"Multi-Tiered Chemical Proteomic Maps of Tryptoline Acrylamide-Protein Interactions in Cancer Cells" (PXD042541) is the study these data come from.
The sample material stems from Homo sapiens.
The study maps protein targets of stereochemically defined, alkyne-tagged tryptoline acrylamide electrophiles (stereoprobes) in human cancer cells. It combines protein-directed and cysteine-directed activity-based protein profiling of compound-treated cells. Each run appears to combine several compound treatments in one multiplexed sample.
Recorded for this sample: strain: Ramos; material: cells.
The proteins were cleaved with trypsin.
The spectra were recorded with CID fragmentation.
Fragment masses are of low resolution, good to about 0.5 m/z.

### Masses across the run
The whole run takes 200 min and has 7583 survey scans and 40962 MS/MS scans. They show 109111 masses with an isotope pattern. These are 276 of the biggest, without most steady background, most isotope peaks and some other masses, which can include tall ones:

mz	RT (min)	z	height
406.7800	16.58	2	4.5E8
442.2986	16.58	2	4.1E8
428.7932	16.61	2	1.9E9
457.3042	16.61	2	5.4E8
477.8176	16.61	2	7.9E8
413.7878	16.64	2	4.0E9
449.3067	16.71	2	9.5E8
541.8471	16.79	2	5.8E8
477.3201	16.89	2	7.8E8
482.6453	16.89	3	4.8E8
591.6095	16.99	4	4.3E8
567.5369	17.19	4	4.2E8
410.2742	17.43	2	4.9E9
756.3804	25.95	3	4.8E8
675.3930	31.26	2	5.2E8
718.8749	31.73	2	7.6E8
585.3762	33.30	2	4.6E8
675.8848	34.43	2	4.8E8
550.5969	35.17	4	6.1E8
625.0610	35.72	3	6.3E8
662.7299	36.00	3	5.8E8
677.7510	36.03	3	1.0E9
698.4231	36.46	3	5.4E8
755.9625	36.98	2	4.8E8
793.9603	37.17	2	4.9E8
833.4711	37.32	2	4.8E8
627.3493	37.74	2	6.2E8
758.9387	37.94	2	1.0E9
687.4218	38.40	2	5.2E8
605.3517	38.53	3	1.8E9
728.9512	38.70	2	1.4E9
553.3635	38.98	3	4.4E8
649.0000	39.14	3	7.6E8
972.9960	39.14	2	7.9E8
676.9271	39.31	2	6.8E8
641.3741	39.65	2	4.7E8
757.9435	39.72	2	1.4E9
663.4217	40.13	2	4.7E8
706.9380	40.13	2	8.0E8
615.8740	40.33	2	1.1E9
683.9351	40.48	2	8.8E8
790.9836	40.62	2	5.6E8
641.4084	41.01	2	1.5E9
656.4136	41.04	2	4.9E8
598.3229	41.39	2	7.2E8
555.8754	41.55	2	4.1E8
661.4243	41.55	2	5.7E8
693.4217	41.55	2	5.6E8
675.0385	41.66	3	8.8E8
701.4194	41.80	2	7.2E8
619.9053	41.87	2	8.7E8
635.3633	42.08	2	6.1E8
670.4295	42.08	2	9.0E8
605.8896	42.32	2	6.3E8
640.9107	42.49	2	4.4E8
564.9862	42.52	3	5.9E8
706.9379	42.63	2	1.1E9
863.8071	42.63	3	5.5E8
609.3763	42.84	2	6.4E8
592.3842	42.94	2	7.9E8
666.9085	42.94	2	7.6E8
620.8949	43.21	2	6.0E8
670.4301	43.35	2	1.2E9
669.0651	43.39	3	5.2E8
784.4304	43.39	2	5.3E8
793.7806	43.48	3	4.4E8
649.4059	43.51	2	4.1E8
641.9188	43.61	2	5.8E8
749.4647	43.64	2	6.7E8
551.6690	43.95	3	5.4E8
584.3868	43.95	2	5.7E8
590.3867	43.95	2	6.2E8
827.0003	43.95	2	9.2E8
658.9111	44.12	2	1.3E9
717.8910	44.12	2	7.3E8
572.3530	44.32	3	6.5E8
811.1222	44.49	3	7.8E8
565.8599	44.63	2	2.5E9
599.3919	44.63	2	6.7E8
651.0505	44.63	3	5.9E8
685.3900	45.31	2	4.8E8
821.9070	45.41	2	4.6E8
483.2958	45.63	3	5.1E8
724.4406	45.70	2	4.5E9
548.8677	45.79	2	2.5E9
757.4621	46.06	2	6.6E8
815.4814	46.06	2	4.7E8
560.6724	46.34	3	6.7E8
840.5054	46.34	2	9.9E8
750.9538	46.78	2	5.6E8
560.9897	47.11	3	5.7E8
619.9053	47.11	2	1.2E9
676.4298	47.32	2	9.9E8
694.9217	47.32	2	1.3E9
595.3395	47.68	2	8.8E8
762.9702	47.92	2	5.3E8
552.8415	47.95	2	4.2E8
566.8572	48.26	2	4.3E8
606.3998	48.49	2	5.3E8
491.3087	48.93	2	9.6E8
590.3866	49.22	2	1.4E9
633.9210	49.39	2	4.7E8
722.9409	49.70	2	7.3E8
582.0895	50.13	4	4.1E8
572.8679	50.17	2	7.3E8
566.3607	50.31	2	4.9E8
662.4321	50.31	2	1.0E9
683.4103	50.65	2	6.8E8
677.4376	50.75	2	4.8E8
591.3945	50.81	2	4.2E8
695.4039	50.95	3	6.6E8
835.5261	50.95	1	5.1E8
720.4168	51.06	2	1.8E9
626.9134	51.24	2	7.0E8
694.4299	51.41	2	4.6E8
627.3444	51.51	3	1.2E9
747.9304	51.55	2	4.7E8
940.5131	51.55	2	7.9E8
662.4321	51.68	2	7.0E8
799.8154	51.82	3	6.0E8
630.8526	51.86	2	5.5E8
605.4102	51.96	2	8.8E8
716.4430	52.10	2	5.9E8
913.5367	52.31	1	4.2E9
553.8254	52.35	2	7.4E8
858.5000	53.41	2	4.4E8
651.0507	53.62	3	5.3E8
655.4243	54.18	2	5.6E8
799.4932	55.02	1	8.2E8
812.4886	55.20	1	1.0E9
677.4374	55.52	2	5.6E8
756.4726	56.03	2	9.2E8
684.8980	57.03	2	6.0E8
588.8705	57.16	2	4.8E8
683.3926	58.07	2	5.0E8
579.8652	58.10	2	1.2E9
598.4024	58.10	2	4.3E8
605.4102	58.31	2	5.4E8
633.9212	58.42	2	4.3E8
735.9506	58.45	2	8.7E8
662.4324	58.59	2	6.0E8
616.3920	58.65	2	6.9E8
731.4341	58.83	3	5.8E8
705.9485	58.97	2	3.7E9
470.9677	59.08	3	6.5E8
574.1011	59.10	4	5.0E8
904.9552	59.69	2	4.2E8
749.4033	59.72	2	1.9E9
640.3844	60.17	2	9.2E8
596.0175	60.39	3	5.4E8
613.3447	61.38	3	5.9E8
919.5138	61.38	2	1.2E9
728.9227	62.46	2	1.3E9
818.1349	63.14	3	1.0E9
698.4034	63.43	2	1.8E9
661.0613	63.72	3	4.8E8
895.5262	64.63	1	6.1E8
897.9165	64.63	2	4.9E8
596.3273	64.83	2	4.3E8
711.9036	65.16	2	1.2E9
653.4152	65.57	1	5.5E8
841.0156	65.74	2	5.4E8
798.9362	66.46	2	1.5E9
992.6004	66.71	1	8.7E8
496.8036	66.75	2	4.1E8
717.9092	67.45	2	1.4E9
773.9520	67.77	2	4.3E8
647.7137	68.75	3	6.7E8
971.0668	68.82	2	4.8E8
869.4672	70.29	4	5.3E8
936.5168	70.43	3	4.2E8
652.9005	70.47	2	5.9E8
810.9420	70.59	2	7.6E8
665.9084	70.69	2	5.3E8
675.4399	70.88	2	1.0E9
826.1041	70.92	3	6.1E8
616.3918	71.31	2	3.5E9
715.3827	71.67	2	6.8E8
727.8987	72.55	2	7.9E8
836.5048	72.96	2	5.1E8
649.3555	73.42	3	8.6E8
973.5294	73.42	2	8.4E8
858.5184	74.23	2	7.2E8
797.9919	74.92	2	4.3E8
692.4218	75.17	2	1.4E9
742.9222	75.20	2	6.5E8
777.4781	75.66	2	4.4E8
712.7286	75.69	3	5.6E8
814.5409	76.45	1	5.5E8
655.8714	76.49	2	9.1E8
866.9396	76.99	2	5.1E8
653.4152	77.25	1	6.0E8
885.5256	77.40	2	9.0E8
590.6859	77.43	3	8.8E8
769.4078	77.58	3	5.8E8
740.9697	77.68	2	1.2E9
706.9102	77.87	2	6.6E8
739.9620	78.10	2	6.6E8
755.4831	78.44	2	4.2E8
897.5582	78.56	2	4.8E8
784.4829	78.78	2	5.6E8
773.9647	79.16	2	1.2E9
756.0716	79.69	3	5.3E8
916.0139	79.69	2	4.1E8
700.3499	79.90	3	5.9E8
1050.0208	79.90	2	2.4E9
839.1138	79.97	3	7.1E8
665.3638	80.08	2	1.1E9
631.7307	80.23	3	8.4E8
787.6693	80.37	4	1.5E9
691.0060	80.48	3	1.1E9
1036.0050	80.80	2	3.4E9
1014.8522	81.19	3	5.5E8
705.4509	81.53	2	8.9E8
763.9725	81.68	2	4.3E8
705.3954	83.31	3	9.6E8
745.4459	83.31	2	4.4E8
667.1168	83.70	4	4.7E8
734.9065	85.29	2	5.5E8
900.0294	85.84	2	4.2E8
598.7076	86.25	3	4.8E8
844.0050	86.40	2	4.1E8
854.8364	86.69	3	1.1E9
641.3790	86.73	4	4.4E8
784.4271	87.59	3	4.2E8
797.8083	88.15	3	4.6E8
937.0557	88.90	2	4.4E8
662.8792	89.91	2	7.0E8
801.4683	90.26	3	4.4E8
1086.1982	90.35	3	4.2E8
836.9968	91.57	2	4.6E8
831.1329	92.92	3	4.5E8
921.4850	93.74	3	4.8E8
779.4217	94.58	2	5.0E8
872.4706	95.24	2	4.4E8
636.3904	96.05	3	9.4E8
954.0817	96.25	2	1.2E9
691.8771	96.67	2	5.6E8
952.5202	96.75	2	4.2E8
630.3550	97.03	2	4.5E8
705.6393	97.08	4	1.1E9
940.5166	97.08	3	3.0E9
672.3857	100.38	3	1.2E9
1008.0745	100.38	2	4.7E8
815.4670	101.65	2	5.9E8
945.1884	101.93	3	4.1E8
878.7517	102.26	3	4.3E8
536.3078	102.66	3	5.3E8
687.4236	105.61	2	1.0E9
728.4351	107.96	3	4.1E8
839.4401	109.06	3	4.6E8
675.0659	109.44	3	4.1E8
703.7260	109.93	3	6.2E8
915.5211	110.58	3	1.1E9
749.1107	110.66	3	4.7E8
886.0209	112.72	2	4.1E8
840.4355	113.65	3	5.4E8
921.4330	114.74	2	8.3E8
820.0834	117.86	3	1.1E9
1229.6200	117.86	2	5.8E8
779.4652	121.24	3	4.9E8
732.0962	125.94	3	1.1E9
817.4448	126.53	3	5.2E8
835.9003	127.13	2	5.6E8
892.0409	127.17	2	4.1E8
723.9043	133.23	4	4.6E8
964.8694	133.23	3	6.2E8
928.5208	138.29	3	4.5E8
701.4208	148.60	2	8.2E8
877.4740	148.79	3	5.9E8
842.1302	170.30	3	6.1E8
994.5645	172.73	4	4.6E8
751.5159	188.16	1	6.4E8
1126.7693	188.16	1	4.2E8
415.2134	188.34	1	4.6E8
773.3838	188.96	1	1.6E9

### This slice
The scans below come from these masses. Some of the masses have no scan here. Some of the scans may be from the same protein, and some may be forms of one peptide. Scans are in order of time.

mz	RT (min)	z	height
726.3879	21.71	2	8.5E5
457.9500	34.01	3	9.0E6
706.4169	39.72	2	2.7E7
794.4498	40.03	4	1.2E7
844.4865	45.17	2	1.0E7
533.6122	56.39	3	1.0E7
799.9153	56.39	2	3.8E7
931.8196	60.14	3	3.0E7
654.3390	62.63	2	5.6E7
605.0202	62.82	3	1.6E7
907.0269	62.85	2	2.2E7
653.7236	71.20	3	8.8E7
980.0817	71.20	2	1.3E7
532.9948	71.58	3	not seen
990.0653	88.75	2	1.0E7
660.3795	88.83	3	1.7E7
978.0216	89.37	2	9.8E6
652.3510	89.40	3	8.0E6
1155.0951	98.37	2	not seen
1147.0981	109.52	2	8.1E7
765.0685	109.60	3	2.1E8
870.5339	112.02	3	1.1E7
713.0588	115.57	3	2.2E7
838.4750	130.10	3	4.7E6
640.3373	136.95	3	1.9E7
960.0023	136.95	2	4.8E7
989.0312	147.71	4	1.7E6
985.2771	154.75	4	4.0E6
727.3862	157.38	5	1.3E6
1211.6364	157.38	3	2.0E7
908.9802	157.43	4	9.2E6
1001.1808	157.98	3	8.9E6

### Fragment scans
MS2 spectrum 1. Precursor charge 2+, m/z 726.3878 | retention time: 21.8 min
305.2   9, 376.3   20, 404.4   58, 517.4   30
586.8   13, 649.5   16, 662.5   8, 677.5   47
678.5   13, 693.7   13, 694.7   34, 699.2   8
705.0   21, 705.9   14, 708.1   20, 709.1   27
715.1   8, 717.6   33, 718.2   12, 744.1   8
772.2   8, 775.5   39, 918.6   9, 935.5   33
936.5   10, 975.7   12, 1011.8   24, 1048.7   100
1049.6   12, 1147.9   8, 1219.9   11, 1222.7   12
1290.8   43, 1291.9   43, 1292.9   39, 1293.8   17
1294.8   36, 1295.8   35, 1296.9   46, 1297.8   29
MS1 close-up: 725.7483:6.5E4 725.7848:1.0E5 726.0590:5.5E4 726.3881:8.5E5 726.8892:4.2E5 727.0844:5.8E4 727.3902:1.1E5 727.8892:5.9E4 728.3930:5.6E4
ID: [TMTpro]-VLC[Carbamidomethyl]PSNSSQR
Probability correct: 99%
Also possible: nothing close
Peak labels: 376.3 is a1; 404.4 is b1; 517.4 is b2; 649.5 is a3; 677.5 is b3; 717.6 is precursor-H2O 2+; 775.5 is y7; 935.5 is y8; 936.5 is y8 isotope; 975.7 is b6; 1048.7 is y9; 1049.6 is y9 isotope

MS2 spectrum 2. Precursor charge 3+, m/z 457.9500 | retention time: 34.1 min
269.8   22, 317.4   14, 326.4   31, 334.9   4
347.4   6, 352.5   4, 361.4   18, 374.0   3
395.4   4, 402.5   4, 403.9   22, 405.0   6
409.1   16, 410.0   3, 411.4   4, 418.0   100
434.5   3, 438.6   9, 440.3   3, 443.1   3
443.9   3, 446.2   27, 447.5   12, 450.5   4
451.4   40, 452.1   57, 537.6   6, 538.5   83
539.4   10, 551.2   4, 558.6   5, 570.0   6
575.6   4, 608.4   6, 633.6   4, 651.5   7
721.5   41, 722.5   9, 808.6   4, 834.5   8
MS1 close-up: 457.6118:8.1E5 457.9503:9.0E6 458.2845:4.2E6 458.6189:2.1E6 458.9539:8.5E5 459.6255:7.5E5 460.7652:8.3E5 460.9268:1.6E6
ID: THQALGILSK[TMTpro]
Probability correct: 80%
Also possible: [TMTpro]-TSDILSK[TMTpro] 10%
Different peptides fit this precursor.
Peak labels, taking the likeliest candidate: 269.8 is y2 2+; 326.4 is y3 2+; 361.4 is b7 2+; 409.1 is b8-H2O 2+; 411.4 is y5 2+; 418.0 is b8 2+; 451.4 is y1; 452.1 is precursor-H2O 3+; 538.5 is y2; 539.4 is y2 isotope; 608.4 is b6; 633.6 is y3-H2O; 651.5 is y3; 721.5 is b7; 722.5 is b7 isotope; 834.5 is b8

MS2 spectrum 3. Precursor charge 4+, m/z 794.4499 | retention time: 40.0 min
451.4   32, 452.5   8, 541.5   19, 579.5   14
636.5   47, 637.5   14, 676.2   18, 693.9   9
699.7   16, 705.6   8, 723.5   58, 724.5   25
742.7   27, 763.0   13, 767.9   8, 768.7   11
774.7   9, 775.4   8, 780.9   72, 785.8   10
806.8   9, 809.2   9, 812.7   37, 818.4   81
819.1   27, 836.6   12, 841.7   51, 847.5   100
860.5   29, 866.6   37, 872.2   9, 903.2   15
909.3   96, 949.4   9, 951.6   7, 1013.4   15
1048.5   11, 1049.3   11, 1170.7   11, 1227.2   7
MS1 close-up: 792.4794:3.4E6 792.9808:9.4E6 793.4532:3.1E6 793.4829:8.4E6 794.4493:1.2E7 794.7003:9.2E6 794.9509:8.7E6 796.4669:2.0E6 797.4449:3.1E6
ID: [TMTpro]-KSEK[TMTpro]PLENGTGFQAQDISGQK[TMTpro]
Probability correct: 60%
Also possible: K[TMTpro]SEK[TMTpro]PLENGTGFQAQDISGQK[TMTpro] 35%
Too few site-determining ions to place the modification firmly.
Peak labels, taking the likeliest candidate: 451.4 is y1; 452.5 is y1 isotope; 541.5 is b4 2+; 579.5 is y2; 636.5 is y3; 637.5 is y3 isotope; 699.7 is b14 3+; 723.5 is y4; 724.5 is y4 isotope; 767.9 is b8 2+; 780.9 is b16 3+; 818.4 is b17 3+; 836.6 is y5; 866.6 is b19 3+ or b11-H2O 2+; 949.4 is b12 2+; 951.6 is y6; 1013.4 is b13 2+; 1048.5 is b14 2+

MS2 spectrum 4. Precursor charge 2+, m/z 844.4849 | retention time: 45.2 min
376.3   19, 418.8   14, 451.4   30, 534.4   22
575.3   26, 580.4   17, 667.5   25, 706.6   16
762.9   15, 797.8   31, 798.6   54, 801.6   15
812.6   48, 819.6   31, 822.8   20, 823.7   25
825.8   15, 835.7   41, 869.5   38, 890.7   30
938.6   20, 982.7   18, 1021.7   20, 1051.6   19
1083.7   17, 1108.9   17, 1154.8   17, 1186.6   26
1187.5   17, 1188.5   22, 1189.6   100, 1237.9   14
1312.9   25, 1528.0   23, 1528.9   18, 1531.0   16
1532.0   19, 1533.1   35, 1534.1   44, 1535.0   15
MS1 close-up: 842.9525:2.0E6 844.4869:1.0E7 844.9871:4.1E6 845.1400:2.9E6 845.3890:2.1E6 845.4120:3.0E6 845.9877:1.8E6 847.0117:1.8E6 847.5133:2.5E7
ID: [TMTpro]-AGTATLAMSEK[TMTpro]
Probability correct: 99%
Also possible: nothing close
Peak labels: 376.3 is b1; 451.4 is y1; 534.4 is b3; 580.4 is y2; 667.5 is y3; 706.6 is b5; 798.6 is y4; 801.6 is b6-H2O; 819.6 is b6; 835.7 is precursor-H2O 2+; 869.5 is y5; 890.7 is b7; 982.7 is y6; 1021.7 is b8; 1083.7 is y7; 1154.8 is y8; 1237.9 is b10 or y9-H2O; 1312.9 is y10

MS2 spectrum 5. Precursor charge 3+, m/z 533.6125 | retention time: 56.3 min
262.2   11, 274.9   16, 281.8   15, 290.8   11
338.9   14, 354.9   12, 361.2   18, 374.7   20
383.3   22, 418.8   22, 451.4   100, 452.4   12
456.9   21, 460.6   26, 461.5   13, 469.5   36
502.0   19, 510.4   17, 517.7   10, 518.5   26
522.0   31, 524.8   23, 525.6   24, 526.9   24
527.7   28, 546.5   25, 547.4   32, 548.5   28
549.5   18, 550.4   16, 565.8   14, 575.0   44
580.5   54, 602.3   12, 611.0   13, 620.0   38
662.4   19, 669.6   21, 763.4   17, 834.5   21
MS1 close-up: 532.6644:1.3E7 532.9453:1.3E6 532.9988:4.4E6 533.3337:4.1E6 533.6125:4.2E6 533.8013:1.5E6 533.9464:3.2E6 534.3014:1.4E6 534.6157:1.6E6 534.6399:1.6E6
ID: FNVWDTAGQEK[TMTpro]
Probability correct: 99%
Also possible: nothing close
Peak labels: 262.2 is b2; 290.8 is y2 2+; 354.9 is y3 2+; 361.2 is b3; 383.3 is y4 2+; 418.8 is y5 2+; 451.4 is y1; 452.4 is y1 isotope; 469.5 is y6 2+; 510.4 is b9 2+; 526.9 is y7 2+; 547.4 is b4; 575.0 is b10 2+; 580.5 is y2; 620.0 is y8 2+; 662.4 is b5; 669.6 is y9 2+; 763.4 is b6; 834.5 is b7

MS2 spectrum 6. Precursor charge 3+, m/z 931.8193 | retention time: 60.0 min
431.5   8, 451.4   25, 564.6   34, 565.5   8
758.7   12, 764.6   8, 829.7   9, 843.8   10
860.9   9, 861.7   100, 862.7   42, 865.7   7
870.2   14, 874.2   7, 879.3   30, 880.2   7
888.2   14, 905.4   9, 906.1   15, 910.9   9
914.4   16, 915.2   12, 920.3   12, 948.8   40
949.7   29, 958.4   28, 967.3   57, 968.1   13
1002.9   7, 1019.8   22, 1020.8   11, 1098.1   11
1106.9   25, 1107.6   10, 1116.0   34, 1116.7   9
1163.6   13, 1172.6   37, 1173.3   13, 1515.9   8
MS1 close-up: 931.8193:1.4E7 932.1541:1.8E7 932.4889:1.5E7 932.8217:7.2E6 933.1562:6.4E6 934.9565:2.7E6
ID: SSSSSSQPEHSAMLVSTAASPSLIK[TMTpro]
Probability correct: 90%
Also possible: nothing close
Peak labels: 431.5 is y5 2+; 451.4 is y1; 564.6 is y2; 565.5 is y2 isotope; 758.7 is b15 2+; 764.6 is y4; 843.8 is y5-H2O or b17-H2O 2+; 861.7 is y5; 862.7 is y5 isotope; 874.2 is y23 3+; 879.3 is b18-H2O 2+; 888.2 is b18 2+; 948.8 is y6; 949.7 is y6 isotope; 967.3 is b20 2+; 1002.9 is y7-NH3; 1019.8 is y7; 1020.8 is y7 isotope; 1116.0 is b23 2+; 1172.6 is b12; 1515.9 is b15

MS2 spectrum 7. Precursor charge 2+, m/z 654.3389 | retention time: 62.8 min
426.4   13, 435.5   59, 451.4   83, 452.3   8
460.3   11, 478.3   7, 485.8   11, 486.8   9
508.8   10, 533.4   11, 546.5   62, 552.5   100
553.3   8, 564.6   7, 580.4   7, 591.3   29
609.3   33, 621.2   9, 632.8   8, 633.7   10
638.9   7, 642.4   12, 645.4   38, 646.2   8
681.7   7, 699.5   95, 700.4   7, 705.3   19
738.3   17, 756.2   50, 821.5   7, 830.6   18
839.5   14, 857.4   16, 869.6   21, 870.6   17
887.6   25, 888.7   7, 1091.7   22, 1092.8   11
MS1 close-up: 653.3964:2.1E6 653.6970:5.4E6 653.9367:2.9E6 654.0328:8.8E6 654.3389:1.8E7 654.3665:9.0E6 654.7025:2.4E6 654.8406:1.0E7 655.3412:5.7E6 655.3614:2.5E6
ID: SGFEGMFTK[TMTpro]
Probability correct: 99%
Also possible: nothing close
Peak labels: 435.5 is y5-H2O 2+; 451.4 is y1; 452.3 is y1 isotope; 460.3 is b5-H2O; 478.3 is b5; 508.8 is y6 2+; 552.5 is y2; 553.3 is y2 isotope; 591.3 is b6-H2O; 609.3 is b6; 645.4 is precursor-H2O 2+; 699.5 is y3; 700.4 is y3 isotope; 738.3 is b7-H2O; 830.6 is y4; 839.5 is b8-H2O; 857.4 is b8; 869.6 is y5-H2O; 887.6 is y5; 888.7 is y5 isotope

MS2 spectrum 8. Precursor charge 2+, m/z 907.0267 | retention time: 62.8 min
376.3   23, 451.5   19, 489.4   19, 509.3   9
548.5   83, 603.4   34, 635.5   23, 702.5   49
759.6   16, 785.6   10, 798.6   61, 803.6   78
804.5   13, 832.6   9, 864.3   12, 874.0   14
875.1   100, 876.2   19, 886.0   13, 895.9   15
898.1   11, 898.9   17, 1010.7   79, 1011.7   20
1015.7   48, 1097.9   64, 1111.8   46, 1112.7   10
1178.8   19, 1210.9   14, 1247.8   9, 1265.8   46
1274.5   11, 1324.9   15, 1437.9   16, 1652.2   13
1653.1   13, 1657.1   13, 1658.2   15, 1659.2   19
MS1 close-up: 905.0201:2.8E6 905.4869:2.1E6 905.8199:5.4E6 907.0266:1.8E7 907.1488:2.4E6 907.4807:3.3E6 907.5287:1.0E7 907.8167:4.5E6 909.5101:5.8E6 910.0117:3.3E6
ID: [TMTpro]-ALNVTPDYSPK[TMTpro]
Probability correct: 99%
Also possible: nothing close
Peak labels: 376.3 is b1; 451.5 is y1; 489.4 is b2; 548.5 is y2; 603.4 is b3; 635.5 is y3; 702.5 is b4; 785.6 is b5-H2O; 798.6 is y4; 803.6 is b5; 804.5 is b5 isotope; 898.1 is precursor-H2O 2+; 1010.7 is y6; 1011.7 is y6 isotope; 1015.7 is b7; 1111.8 is y7; 1112.7 is y7 isotope; 1178.8 is b8; 1210.9 is y8; 1247.8 is b9-H2O; 1265.8 is b9; 1324.9 is y9; 1437.9 is y10

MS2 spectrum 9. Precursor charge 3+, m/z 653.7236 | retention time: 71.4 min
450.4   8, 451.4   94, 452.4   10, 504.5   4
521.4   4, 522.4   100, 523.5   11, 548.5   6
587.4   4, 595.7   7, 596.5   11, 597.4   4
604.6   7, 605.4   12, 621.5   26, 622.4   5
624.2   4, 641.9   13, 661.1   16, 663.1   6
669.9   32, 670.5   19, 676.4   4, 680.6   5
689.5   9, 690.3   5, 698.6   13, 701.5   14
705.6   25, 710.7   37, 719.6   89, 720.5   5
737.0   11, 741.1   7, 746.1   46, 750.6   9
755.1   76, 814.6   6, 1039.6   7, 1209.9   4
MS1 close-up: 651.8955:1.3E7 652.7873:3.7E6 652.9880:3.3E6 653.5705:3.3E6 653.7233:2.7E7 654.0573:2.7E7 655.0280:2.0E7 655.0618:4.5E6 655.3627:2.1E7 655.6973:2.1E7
ID: TVVSHSLTTLGLEVAK[TMTpro]
Probability correct: 85%
Also possible: nothing close
Peak labels: 451.4 is y1; 452.4 is y1 isotope; 504.5 is y2-H2O; 522.4 is y2; 523.5 is y2 isotope; 587.4 is y14 3+; 596.5 is b12-H2O 2+; 604.6 is y3-NH3; 605.4 is b12 2+; 621.5 is y3; 622.4 is y3 isotope; 661.1 is b13-H2O 2+; 669.9 is b13 2+; 710.7 is b14-H2O 2+; 719.6 is b14 2+; 746.1 is b15-H2O 2+; 750.6 is y4; 755.1 is b15 2+; 1039.6 is b10; 1209.9 is b12

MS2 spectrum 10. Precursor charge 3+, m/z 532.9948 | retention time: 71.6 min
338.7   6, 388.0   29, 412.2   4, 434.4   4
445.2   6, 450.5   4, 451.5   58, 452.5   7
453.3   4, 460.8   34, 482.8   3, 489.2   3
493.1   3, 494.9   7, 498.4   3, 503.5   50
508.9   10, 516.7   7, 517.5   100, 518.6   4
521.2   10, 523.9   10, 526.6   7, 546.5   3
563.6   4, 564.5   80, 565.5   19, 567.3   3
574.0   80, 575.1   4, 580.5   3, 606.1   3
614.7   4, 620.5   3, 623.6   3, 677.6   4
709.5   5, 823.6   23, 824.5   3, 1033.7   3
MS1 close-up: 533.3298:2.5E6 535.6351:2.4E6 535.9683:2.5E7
ID: [TMTpro]-QFENPIIK[TMTpro]
Probability correct: 99%
Also possible: nothing close
Peak labels: 388.0 is y4 2+; 434.4 is y1-NH3; 451.5 is y1; 452.5 is y1 isotope; 460.8 is b5 2+; 517.5 is b6 2+; 546.5 is y2-H2O; 564.5 is y2; 565.5 is y2 isotope; 574.0 is b7 2+; 580.5 is b2; 677.6 is y3; 709.5 is b3; 823.6 is b4; 824.5 is b4 isotope; 1033.7 is b6

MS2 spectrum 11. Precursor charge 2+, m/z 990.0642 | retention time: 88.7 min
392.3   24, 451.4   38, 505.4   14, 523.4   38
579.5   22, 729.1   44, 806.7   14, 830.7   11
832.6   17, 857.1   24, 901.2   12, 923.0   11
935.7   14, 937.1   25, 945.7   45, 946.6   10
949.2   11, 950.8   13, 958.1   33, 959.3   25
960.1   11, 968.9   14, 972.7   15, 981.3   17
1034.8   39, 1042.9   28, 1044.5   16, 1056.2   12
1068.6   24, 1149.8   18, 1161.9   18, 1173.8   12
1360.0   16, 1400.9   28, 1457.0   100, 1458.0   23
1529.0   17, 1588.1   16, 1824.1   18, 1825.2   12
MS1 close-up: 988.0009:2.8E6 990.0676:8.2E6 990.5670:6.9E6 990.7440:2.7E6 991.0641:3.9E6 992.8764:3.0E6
ID: [TMTpro]-SMPPLDVENIQK[TMTpro]
Probability correct: 99%
Also possible: nothing close
Peak labels: 392.3 is b1; 451.4 is y1; 505.4 is b2-H2O; 523.4 is b2; 579.5 is y2; 729.1 is y10 2+; 806.7 is y4; 830.7 is b5; 935.7 is y5; 945.7 is b6; 946.6 is b6 isotope; 981.3 is precursor-H2O 2+; 1034.8 is y6; 1044.5 is b7; 1149.8 is y7; 1173.8 is b8; 1360.0 is y9; 1400.9 is b10; 1457.0 is y10; 1458.0 is y10 isotope; 1529.0 is b11; 1588.1 is y11

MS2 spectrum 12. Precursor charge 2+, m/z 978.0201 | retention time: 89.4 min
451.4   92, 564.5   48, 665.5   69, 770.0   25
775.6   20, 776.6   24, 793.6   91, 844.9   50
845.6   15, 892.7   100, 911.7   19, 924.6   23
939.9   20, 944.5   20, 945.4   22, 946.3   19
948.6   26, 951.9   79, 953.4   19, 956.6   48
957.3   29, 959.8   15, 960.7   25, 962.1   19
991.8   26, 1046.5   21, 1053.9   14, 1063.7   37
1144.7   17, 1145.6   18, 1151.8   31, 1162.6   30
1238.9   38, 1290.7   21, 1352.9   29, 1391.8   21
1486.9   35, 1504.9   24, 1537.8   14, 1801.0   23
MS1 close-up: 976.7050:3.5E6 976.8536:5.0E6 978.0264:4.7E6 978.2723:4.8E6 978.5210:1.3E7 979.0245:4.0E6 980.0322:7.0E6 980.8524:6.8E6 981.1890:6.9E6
ID: SSLEWNSC[Carbamidomethyl]VVQTLK[TMTpro]
Probability correct: 99%
Also possible: nothing close
Peak labels: 451.4 is y1; 564.5 is y2; 665.5 is y3; 770.0 is y10 2+; 775.6 is y4-H2O; 776.6 is y4-NH3; 793.6 is y4; 892.7 is y5; 991.8 is y6; 1046.5 is b9-NH3; 1063.7 is b9; 1144.7 is b10-H2O; 1145.6 is b10-NH3; 1151.8 is y7; 1162.6 is b10; 1238.9 is y8; 1290.7 is b11; 1352.9 is y9; 1391.8 is b12; 1486.9 is b13-H2O; 1504.9 is b13

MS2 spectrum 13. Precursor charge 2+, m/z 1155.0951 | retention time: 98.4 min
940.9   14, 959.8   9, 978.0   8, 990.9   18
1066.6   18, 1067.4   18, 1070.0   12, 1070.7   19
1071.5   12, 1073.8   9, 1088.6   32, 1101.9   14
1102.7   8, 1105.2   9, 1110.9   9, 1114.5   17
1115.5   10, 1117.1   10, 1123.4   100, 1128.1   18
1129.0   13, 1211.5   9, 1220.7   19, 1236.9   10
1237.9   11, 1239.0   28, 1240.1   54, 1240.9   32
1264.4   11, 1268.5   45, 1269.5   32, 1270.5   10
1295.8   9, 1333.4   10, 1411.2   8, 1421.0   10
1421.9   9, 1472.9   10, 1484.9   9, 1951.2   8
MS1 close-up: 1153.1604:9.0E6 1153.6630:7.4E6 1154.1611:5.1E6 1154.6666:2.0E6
ID: [TMTpro]-AM[Oxidation]QADISQAAQILSSDPSR
Probability correct: 60%
Also possible: nothing close
Peak labels: 1073.8 is y10; 1472.9 is y14; 1951.2 is b16

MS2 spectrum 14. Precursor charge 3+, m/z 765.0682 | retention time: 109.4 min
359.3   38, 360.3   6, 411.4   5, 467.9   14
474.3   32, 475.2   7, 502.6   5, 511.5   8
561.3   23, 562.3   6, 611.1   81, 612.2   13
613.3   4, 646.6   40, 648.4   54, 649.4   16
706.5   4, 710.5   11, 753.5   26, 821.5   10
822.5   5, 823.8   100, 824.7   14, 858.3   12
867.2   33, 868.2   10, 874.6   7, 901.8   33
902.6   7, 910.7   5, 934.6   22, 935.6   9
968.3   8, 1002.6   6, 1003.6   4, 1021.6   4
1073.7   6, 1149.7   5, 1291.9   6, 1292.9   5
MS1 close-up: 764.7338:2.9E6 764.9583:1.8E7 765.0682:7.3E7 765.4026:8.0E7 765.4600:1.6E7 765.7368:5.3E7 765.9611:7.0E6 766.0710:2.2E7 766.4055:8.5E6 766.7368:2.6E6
ID: [TMTpro]-AMQADISQAAQILSSDPSR
Probability correct: 99%
Also possible: nothing close
Peak labels: 359.3 is y3; 360.3 is y3 isotope; 467.9 is b6 2+; 474.3 is y4; 475.2 is y4 isotope; 561.3 is y5; 562.3 is y5 isotope; 611.1 is b9 2+; 646.6 is b10 2+; 648.4 is y6; 649.4 is y6 isotope; 706.5 is b4; 710.5 is b11 2+; 821.5 is b5; 822.5 is b5 isotope; 823.8 is b13 2+; 858.3 is b14-H2O 2+; 867.2 is b14 2+; 874.6 is y8; 901.8 is b15-H2O 2+; 910.7 is b15 2+; 934.6 is b6; 935.6 is b6 isotope; 968.3 is b16 2+; 1002.6 is y9; 1021.6 is b7; 1073.7 is y10; 1149.7 is b8; 1291.9 is b10; 1292.9 is b10 isotope

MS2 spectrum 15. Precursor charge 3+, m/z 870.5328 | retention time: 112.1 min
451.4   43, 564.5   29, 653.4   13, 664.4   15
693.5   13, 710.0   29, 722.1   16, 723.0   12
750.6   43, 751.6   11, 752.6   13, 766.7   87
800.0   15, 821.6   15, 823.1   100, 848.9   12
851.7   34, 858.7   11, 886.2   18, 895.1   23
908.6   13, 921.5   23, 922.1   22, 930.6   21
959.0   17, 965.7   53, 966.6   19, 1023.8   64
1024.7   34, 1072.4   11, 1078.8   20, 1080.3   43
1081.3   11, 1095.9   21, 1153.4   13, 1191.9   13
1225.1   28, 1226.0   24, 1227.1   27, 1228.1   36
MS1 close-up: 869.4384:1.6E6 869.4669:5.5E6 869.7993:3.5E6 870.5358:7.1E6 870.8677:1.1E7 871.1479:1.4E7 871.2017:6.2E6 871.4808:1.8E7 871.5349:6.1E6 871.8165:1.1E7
ID: [TMTpro]-DIK[TMTpro]PENLLLGSAGELK[TMTpro]
Probability correct: 99%
Also possible: nothing close
Peak labels: 451.4 is y1; 564.5 is y2; 693.5 is y3; 710.0 is y11 2+ or b7 2+; 750.6 is y4; 751.6 is y4 isotope; 766.7 is b8 2+; 821.6 is y5; 823.1 is y13 2+ or b9 2+; 851.7 is b10 2+; 886.2 is b11-H2O 2+; 895.1 is b11 2+; 908.6 is y6; 930.6 is b12 2+; 965.7 is b3 or y7; 1023.8 is b14 2+; 1078.8 is y8; 1080.3 is b15 2+; 1095.9 is y15 2+; 1191.9 is y9 or b5

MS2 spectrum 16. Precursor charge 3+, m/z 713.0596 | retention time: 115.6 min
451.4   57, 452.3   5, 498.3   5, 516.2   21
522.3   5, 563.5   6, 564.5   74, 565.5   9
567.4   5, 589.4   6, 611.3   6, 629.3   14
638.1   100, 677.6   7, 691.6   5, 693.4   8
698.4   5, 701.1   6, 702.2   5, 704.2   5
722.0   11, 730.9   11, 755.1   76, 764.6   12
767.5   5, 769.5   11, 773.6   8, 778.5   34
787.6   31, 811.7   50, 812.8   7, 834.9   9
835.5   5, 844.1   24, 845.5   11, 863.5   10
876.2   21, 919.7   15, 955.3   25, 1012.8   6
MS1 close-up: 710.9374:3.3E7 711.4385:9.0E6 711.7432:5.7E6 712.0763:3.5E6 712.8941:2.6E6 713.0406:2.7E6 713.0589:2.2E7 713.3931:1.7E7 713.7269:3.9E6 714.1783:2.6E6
ID: IDASELSFPFHESILK[TMTpro]
Probability correct: 99%
Also possible: nothing close
Peak labels: 451.4 is y1; 452.3 is y1 isotope; 498.3 is b5-H2O; 516.2 is b5 or y6 2+; 564.5 is y2; 565.5 is y2 isotope; 589.4 is y7 2+; 611.3 is b6-H2O; 629.3 is b6; 638.1 is y8 2+; 677.6 is y3; 698.4 is b7-H2O; 722.0 is b13-H2O 2+; 730.9 is b13 2+; 755.1 is y10 2+; 764.6 is y4; 778.5 is b14-H2O 2+; 787.6 is b14 2+; 811.7 is y11 2+; 844.1 is b15 2+; 845.5 is b8-H2O; 863.5 is b8; 876.2 is y12 2+; 919.7 is y13 2+; 955.3 is y14 2+

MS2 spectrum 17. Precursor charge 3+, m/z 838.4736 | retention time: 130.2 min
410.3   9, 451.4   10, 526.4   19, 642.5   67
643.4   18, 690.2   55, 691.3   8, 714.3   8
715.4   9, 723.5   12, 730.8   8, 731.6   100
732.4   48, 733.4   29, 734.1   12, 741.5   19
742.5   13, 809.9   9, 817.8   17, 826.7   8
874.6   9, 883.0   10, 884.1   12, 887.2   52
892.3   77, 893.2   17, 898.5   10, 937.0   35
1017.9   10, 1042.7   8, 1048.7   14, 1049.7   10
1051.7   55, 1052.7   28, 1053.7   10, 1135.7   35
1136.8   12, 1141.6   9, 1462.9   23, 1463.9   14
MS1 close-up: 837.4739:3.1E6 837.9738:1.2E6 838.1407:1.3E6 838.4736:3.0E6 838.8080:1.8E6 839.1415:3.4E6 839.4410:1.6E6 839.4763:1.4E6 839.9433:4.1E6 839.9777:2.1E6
ID: [TMTpro]-VDLVPGYSPTEPNVVPVSALR
Probability correct: 90%
Also possible: nothing close
Peak labels: 526.4 is y10 2+; 642.5 is y6; 643.4 is y6 isotope; 690.2 is y13 2+; 731.6 is b4; 732.4 is b4 isotope; 741.5 is y7; 883.0 is y17-H2O 2+; 887.2 is b14 2+; 892.3 is y17 2+; 937.0 is b15 2+; 1048.7 is b7; 1049.7 is b7 isotope; 1051.7 is y10; 1052.7 is y10 isotope; 1135.7 is b8; 1136.8 is b8 isotope; 1462.9 is b11; 1463.9 is b11 isotope

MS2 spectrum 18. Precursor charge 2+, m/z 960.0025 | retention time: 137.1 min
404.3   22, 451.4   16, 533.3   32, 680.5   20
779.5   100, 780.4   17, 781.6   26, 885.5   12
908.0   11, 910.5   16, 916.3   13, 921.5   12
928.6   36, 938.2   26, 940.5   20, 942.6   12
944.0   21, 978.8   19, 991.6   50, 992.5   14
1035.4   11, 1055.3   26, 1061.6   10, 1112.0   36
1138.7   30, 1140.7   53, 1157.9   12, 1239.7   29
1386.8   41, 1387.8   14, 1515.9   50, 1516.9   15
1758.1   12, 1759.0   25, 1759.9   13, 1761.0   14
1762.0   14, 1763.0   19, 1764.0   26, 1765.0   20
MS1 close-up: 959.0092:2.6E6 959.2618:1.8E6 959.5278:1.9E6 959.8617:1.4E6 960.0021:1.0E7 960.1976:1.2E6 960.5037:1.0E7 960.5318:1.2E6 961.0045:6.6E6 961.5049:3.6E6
ID: [TMTpro]-VEFTFPDFVTEGAR
Probability correct: 99%
Also possible: nothing close
Peak labels: 404.3 is b1; 533.3 is y5; 680.5 is b3; 779.5 is y7; 780.4 is y7 isotope; 781.6 is b4; 910.5 is b5-H2O; 928.6 is b5; 991.6 is y9; 992.5 is y9 isotope; 1138.7 is y10; 1140.7 is b7; 1239.7 is y11; 1386.8 is y12 or b9; 1515.9 is y13; 1516.9 is y13 isotope

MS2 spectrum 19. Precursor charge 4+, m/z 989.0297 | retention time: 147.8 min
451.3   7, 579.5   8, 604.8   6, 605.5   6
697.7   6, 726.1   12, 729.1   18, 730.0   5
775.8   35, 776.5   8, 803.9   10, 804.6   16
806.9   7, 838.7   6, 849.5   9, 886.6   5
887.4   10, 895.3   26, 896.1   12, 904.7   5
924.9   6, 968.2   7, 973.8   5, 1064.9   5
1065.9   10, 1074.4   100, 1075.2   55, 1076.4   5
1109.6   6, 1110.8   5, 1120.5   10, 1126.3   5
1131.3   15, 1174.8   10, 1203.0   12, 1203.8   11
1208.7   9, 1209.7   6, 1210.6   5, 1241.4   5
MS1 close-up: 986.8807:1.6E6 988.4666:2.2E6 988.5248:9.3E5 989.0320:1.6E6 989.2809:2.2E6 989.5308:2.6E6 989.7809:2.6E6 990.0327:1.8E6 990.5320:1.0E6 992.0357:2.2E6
Against scan 11, the neutral mass is about 1973.98 Da heavier. The peaks in common include scan 11's y1, y2 and y10 2+.
ID: [TMTpro]-DYVNSLLVQGGVGSLPGTSNSM[Oxidation]PPLDVENIQK[TMTpro]
Probability correct: 90%
Also possible: nothing close
Peak labels: 451.3 is y1; 579.5 is y2; 726.1 is b11 2+; 729.1 is y10 2+; 775.8 is b12 2+; 1074.4 is y17 2+; 1109.6 is b7; 1203.0 is y20 2+; 1208.7 is b8; 1209.7 is b8 isotope

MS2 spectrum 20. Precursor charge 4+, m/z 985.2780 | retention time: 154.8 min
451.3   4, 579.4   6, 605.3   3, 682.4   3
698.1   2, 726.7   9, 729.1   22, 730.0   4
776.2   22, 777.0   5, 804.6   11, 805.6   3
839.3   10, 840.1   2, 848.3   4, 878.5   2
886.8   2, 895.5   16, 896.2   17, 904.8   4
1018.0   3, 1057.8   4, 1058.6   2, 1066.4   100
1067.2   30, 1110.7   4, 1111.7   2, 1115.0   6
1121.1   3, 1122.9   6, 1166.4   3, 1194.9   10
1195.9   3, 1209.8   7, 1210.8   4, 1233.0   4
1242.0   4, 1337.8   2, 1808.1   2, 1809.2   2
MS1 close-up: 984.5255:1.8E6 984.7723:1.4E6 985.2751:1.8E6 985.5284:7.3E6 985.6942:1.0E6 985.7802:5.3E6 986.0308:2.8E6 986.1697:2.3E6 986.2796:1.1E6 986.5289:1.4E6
Compared with scan 19, this peptide measures about 15.01 Da lighter. Shared peaks include scan 19's b12 2+, y1, y2 and y10 2+.
ID: [TMTpro]-DYVN[Deamidated]SLLVQGGVGSLPGTSNSMPPLDVENIQK[TMTpro]
Probability correct: 80%
Also possible: nothing close
Peak labels: 451.3 is y1; 579.4 is y2; 682.4 is b3; 726.7 is b11 2+; 729.1 is y10 2+; 776.2 is b12 2+; 804.6 is b13 2+; 895.5 is y13 2+ or b15-H2O 2+; 1018.0 is y16 2+; 1066.4 is y17 2+; 1110.7 is b7; 1111.7 is b7 isotope; 1122.9 is y18 2+; 1166.4 is y19 2+; 1194.9 is y20 2+; 1209.8 is b8; 1210.8 is b8 isotope; 1337.8 is b9; 1808.1 is b15; 1809.2 is b15 isotope

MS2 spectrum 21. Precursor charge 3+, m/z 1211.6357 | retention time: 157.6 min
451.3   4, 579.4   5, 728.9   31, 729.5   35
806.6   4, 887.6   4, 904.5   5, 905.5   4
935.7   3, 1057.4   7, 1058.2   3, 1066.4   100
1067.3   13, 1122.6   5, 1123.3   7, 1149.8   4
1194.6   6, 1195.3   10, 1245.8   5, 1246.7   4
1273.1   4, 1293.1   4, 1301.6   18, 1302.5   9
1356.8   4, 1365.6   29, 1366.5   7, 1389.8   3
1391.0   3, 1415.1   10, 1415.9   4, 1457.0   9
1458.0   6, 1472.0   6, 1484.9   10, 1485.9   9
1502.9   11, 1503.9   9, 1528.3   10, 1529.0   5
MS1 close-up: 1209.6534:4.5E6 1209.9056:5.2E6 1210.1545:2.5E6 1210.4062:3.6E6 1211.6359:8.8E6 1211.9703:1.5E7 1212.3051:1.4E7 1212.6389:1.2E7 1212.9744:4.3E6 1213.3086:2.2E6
Compared with scan 11, this peptide measures about 1653.77 Da heavier. Recurring here: scan 11's y1, y4, y5, y7, y10 and y10 2+.
ID: DYVNSLLVQGGVGSLPGTSNSMPPLDVENIQK[TMTpro]
Probability correct: 90%
Also possible: nothing close
Peak labels: 451.3 is y1; 728.9 is y10 2+; 806.6 is y4; 887.6 is b8-NH3; 904.5 is b8; 935.7 is y5; 1057.4 is y17-H2O 2+; 1066.4 is y17 2+; 1122.6 is y18 2+; 1149.8 is y7; 1194.6 is y20 2+; 1273.1 is y22 2+; 1301.6 is y23 2+; 1365.6 is y24 2+; 1389.8 is b14; 1391.0 is b14 isotope; 1415.1 is y25 2+; 1457.0 is y10; 1458.0 is y10 isotope; 1484.9 is b15-H2O; 1502.9 is b15; 1503.9 is b15 isotope; 1528.3 is y27 2+ or b30 2+

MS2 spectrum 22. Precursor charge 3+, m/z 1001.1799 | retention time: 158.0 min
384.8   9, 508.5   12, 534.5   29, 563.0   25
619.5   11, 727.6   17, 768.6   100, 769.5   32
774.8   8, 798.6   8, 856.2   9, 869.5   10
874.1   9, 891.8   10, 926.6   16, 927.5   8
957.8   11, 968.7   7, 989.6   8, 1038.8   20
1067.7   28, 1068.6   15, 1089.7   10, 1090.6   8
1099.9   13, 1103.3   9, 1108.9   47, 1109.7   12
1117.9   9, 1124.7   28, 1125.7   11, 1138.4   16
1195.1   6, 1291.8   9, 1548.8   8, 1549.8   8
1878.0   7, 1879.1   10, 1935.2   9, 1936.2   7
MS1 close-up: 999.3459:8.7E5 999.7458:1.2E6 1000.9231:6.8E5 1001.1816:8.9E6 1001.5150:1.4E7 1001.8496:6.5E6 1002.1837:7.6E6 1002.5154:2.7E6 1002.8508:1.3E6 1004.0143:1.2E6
ID: VTNGELLAQYMADAASELGPTTPYGK[TMTpro]
Probability correct: 99%
Also possible: nothing close
Peak labels: 384.8 is y4 2+; 508.5 is y2; 534.5 is y7 2+; 563.0 is y8 2+; 619.5 is y9 2+; 727.6 is y11 2+ or b7; 768.6 is y4; 769.5 is y4 isotope; 774.8 is b15 2+; 798.6 is y13 2+ or b8; 856.2 is y14 2+; 869.5 is y5; 874.1 is b17-H2O 2+; 891.8 is y15 2+; 926.6 is b9; 927.5 is b9 isotope; 1038.8 is y17 2+; 1067.7 is y7; 1068.6 is y7 isotope; 1089.7 is b10; 1090.6 is b10 isotope; 1108.9 is b22-H2O 2+; 1117.9 is b22 2+; 1124.7 is y8; 1125.7 is y8 isotope; 1138.4 is y19 2+; 1195.1 is y20 2+; 1291.8 is b12; 1548.8 is b15; 1549.8 is b15 isotope; 1878.0 is b18; 1879.1 is b18 isotope

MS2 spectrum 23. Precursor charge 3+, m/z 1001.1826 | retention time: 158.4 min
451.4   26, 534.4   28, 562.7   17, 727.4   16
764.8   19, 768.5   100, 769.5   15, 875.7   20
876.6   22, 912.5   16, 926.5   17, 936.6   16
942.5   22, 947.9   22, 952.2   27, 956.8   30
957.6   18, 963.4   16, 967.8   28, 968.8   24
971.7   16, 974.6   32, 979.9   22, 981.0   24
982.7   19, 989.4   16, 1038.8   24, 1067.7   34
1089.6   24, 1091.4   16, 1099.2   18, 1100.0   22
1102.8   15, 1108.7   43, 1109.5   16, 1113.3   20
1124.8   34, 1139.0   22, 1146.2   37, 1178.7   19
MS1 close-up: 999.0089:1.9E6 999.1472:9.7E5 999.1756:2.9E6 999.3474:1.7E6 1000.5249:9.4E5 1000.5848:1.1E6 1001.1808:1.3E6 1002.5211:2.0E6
Same precursor as scan 22 and at about the same time. The peaks in common include that scan's b9, b10, y4, y7, y7 2+, y8 and y17 2+.
ID: VTNGELLAQYMADAASELGPTTPYGK[TMTpro]
Probability correct: 90%
Also possible: nothing close
Peak labels: 451.4 is y1; 534.4 is y7 2+; 727.4 is b7; 768.5 is y4; 769.5 is y4 isotope; 926.5 is b9; 956.8 is y16 2+; 1038.8 is y17 2+; 1067.7 is y7; 1089.6 is b10; 1102.8 is y18 2+; 1108.7 is b22-H2O 2+; 1124.8 is y8

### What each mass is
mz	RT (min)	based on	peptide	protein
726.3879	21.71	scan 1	[TMTpro]-VLC[Carbamidomethyl]PSNSSQR	AURKA
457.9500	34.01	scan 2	THQALGILSK[TMTpro] (uncertain)	TMPO, if the peptide is right
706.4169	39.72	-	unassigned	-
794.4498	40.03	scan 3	[TMTpro]-KSEK[TMTpro]PLENGTGFQAQDISGQK[TMTpro] (site uncertain)	RANBP2
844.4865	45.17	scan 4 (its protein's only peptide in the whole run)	[TMTpro]-AGTATLAMSEK[TMTpro]	VPS35L (rests on one peptide)
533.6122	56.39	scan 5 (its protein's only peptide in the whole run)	FNVWDTAGQEK[TMTpro]	RAN (rests on one peptide)
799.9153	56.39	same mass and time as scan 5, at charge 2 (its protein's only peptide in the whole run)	FNVWDTAGQEK[TMTpro]	RAN (rests on one peptide)
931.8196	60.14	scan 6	SSSSSSQPEHSAMLVSTAASPSLIK[TMTpro]	TMPO
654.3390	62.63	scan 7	SGFEGMFTK[TMTpro]	RANBP2
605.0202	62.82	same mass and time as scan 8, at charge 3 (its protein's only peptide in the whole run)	[TMTpro]-ALNVTPDYSPK[TMTpro]	TTC5 (rests on one peptide)
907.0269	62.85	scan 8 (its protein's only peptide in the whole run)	[TMTpro]-ALNVTPDYSPK[TMTpro]	TTC5 (rests on one peptide)
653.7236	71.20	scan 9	TVVSHSLTTLGLEVAK[TMTpro]	TMPO
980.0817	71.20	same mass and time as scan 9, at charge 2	TVVSHSLTTLGLEVAK[TMTpro]	TMPO
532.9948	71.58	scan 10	[TMTpro]-QFENPIIK[TMTpro]	MKRN2
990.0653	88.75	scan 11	[TMTpro]-SMPPLDVENIQK[TMTpro]	TMPO
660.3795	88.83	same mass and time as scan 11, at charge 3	[TMTpro]-SMPPLDVENIQK[TMTpro]	TMPO
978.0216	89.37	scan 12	SSLEWNSC[Carbamidomethyl]VVQTLK[TMTpro]	RANBP2 (or a close relative)
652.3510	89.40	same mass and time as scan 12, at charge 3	SSLEWNSC[Carbamidomethyl]VVQTLK[TMTpro]	RANBP2 (or a close relative)
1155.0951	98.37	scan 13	[TMTpro]-AM[Oxidation]QADISQAAQILSSDPSR (uncertain)	TMPO, if the peptide is right
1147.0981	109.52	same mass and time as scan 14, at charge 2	[TMTpro]-AMQADISQAAQILSSDPSR	TMPO
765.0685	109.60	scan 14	[TMTpro]-AMQADISQAAQILSSDPSR	TMPO
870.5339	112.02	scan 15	[TMTpro]-DIK[TMTpro]PENLLLGSAGELK[TMTpro]	AURKA
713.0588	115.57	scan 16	IDASELSFPFHESILK[TMTpro]	TMPO
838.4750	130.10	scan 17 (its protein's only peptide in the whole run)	[TMTpro]-VDLVPGYSPTEPNVVPVSALR	GTPBP6 (rests on one peptide)
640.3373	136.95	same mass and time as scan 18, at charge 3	[TMTpro]-VEFTFPDFVTEGAR	AURKA
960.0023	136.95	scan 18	[TMTpro]-VEFTFPDFVTEGAR	AURKA
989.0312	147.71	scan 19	[TMTpro]-DYVNSLLVQGGVGSLPGTSNSM[Oxidation]PPLDVENIQK[TMTpro]	TMPO
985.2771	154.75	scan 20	[TMTpro]-DYVN[Deamidated]SLLVQGGVGSLPGTSNSMPPLDVENIQK[TMTpro] (uncertain)	TMPO, if the peptide is right
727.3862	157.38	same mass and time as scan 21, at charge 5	DYVNSLLVQGGVGSLPGTSNSMPPLDVENIQK[TMTpro]	TMPO
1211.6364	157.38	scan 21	DYVNSLLVQGGVGSLPGTSNSMPPLDVENIQK[TMTpro]	TMPO
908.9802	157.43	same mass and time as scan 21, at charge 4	DYVNSLLVQGGVGSLPGTSNSMPPLDVENIQK[TMTpro]	TMPO
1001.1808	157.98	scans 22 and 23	VTNGELLAQYMADAASELGPTTPYGK[TMTpro]	SH3GLB2

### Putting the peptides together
- Scans 1, 15 and 18: 3 peptides of Aurora kinase A (AURKA, O14965). These scans cover residues 47-56, 256-271 and 344-357 of its 403 residues.
- Scans 3, 7 and 12: 3 peptides of E3 SUMO-protein ligase RanBP2 (RANBP2, P49792). These scans cover residues 199-212, 1597-1605 and 1911-1931 of its 3224 residues. 1 of the peptides could also come from a close relative.
- Scans 6, 9, 11, 14, 16, 19 and 21: 6 peptides of Lamina-associated polypeptide 2, isoform alpha (TMPO, P42166). These scans cover residues 291-315, 379-410, 463-478, 485-500 and 592-610 of its 694 residues. Scans 2, 13 and 20 may belong here too.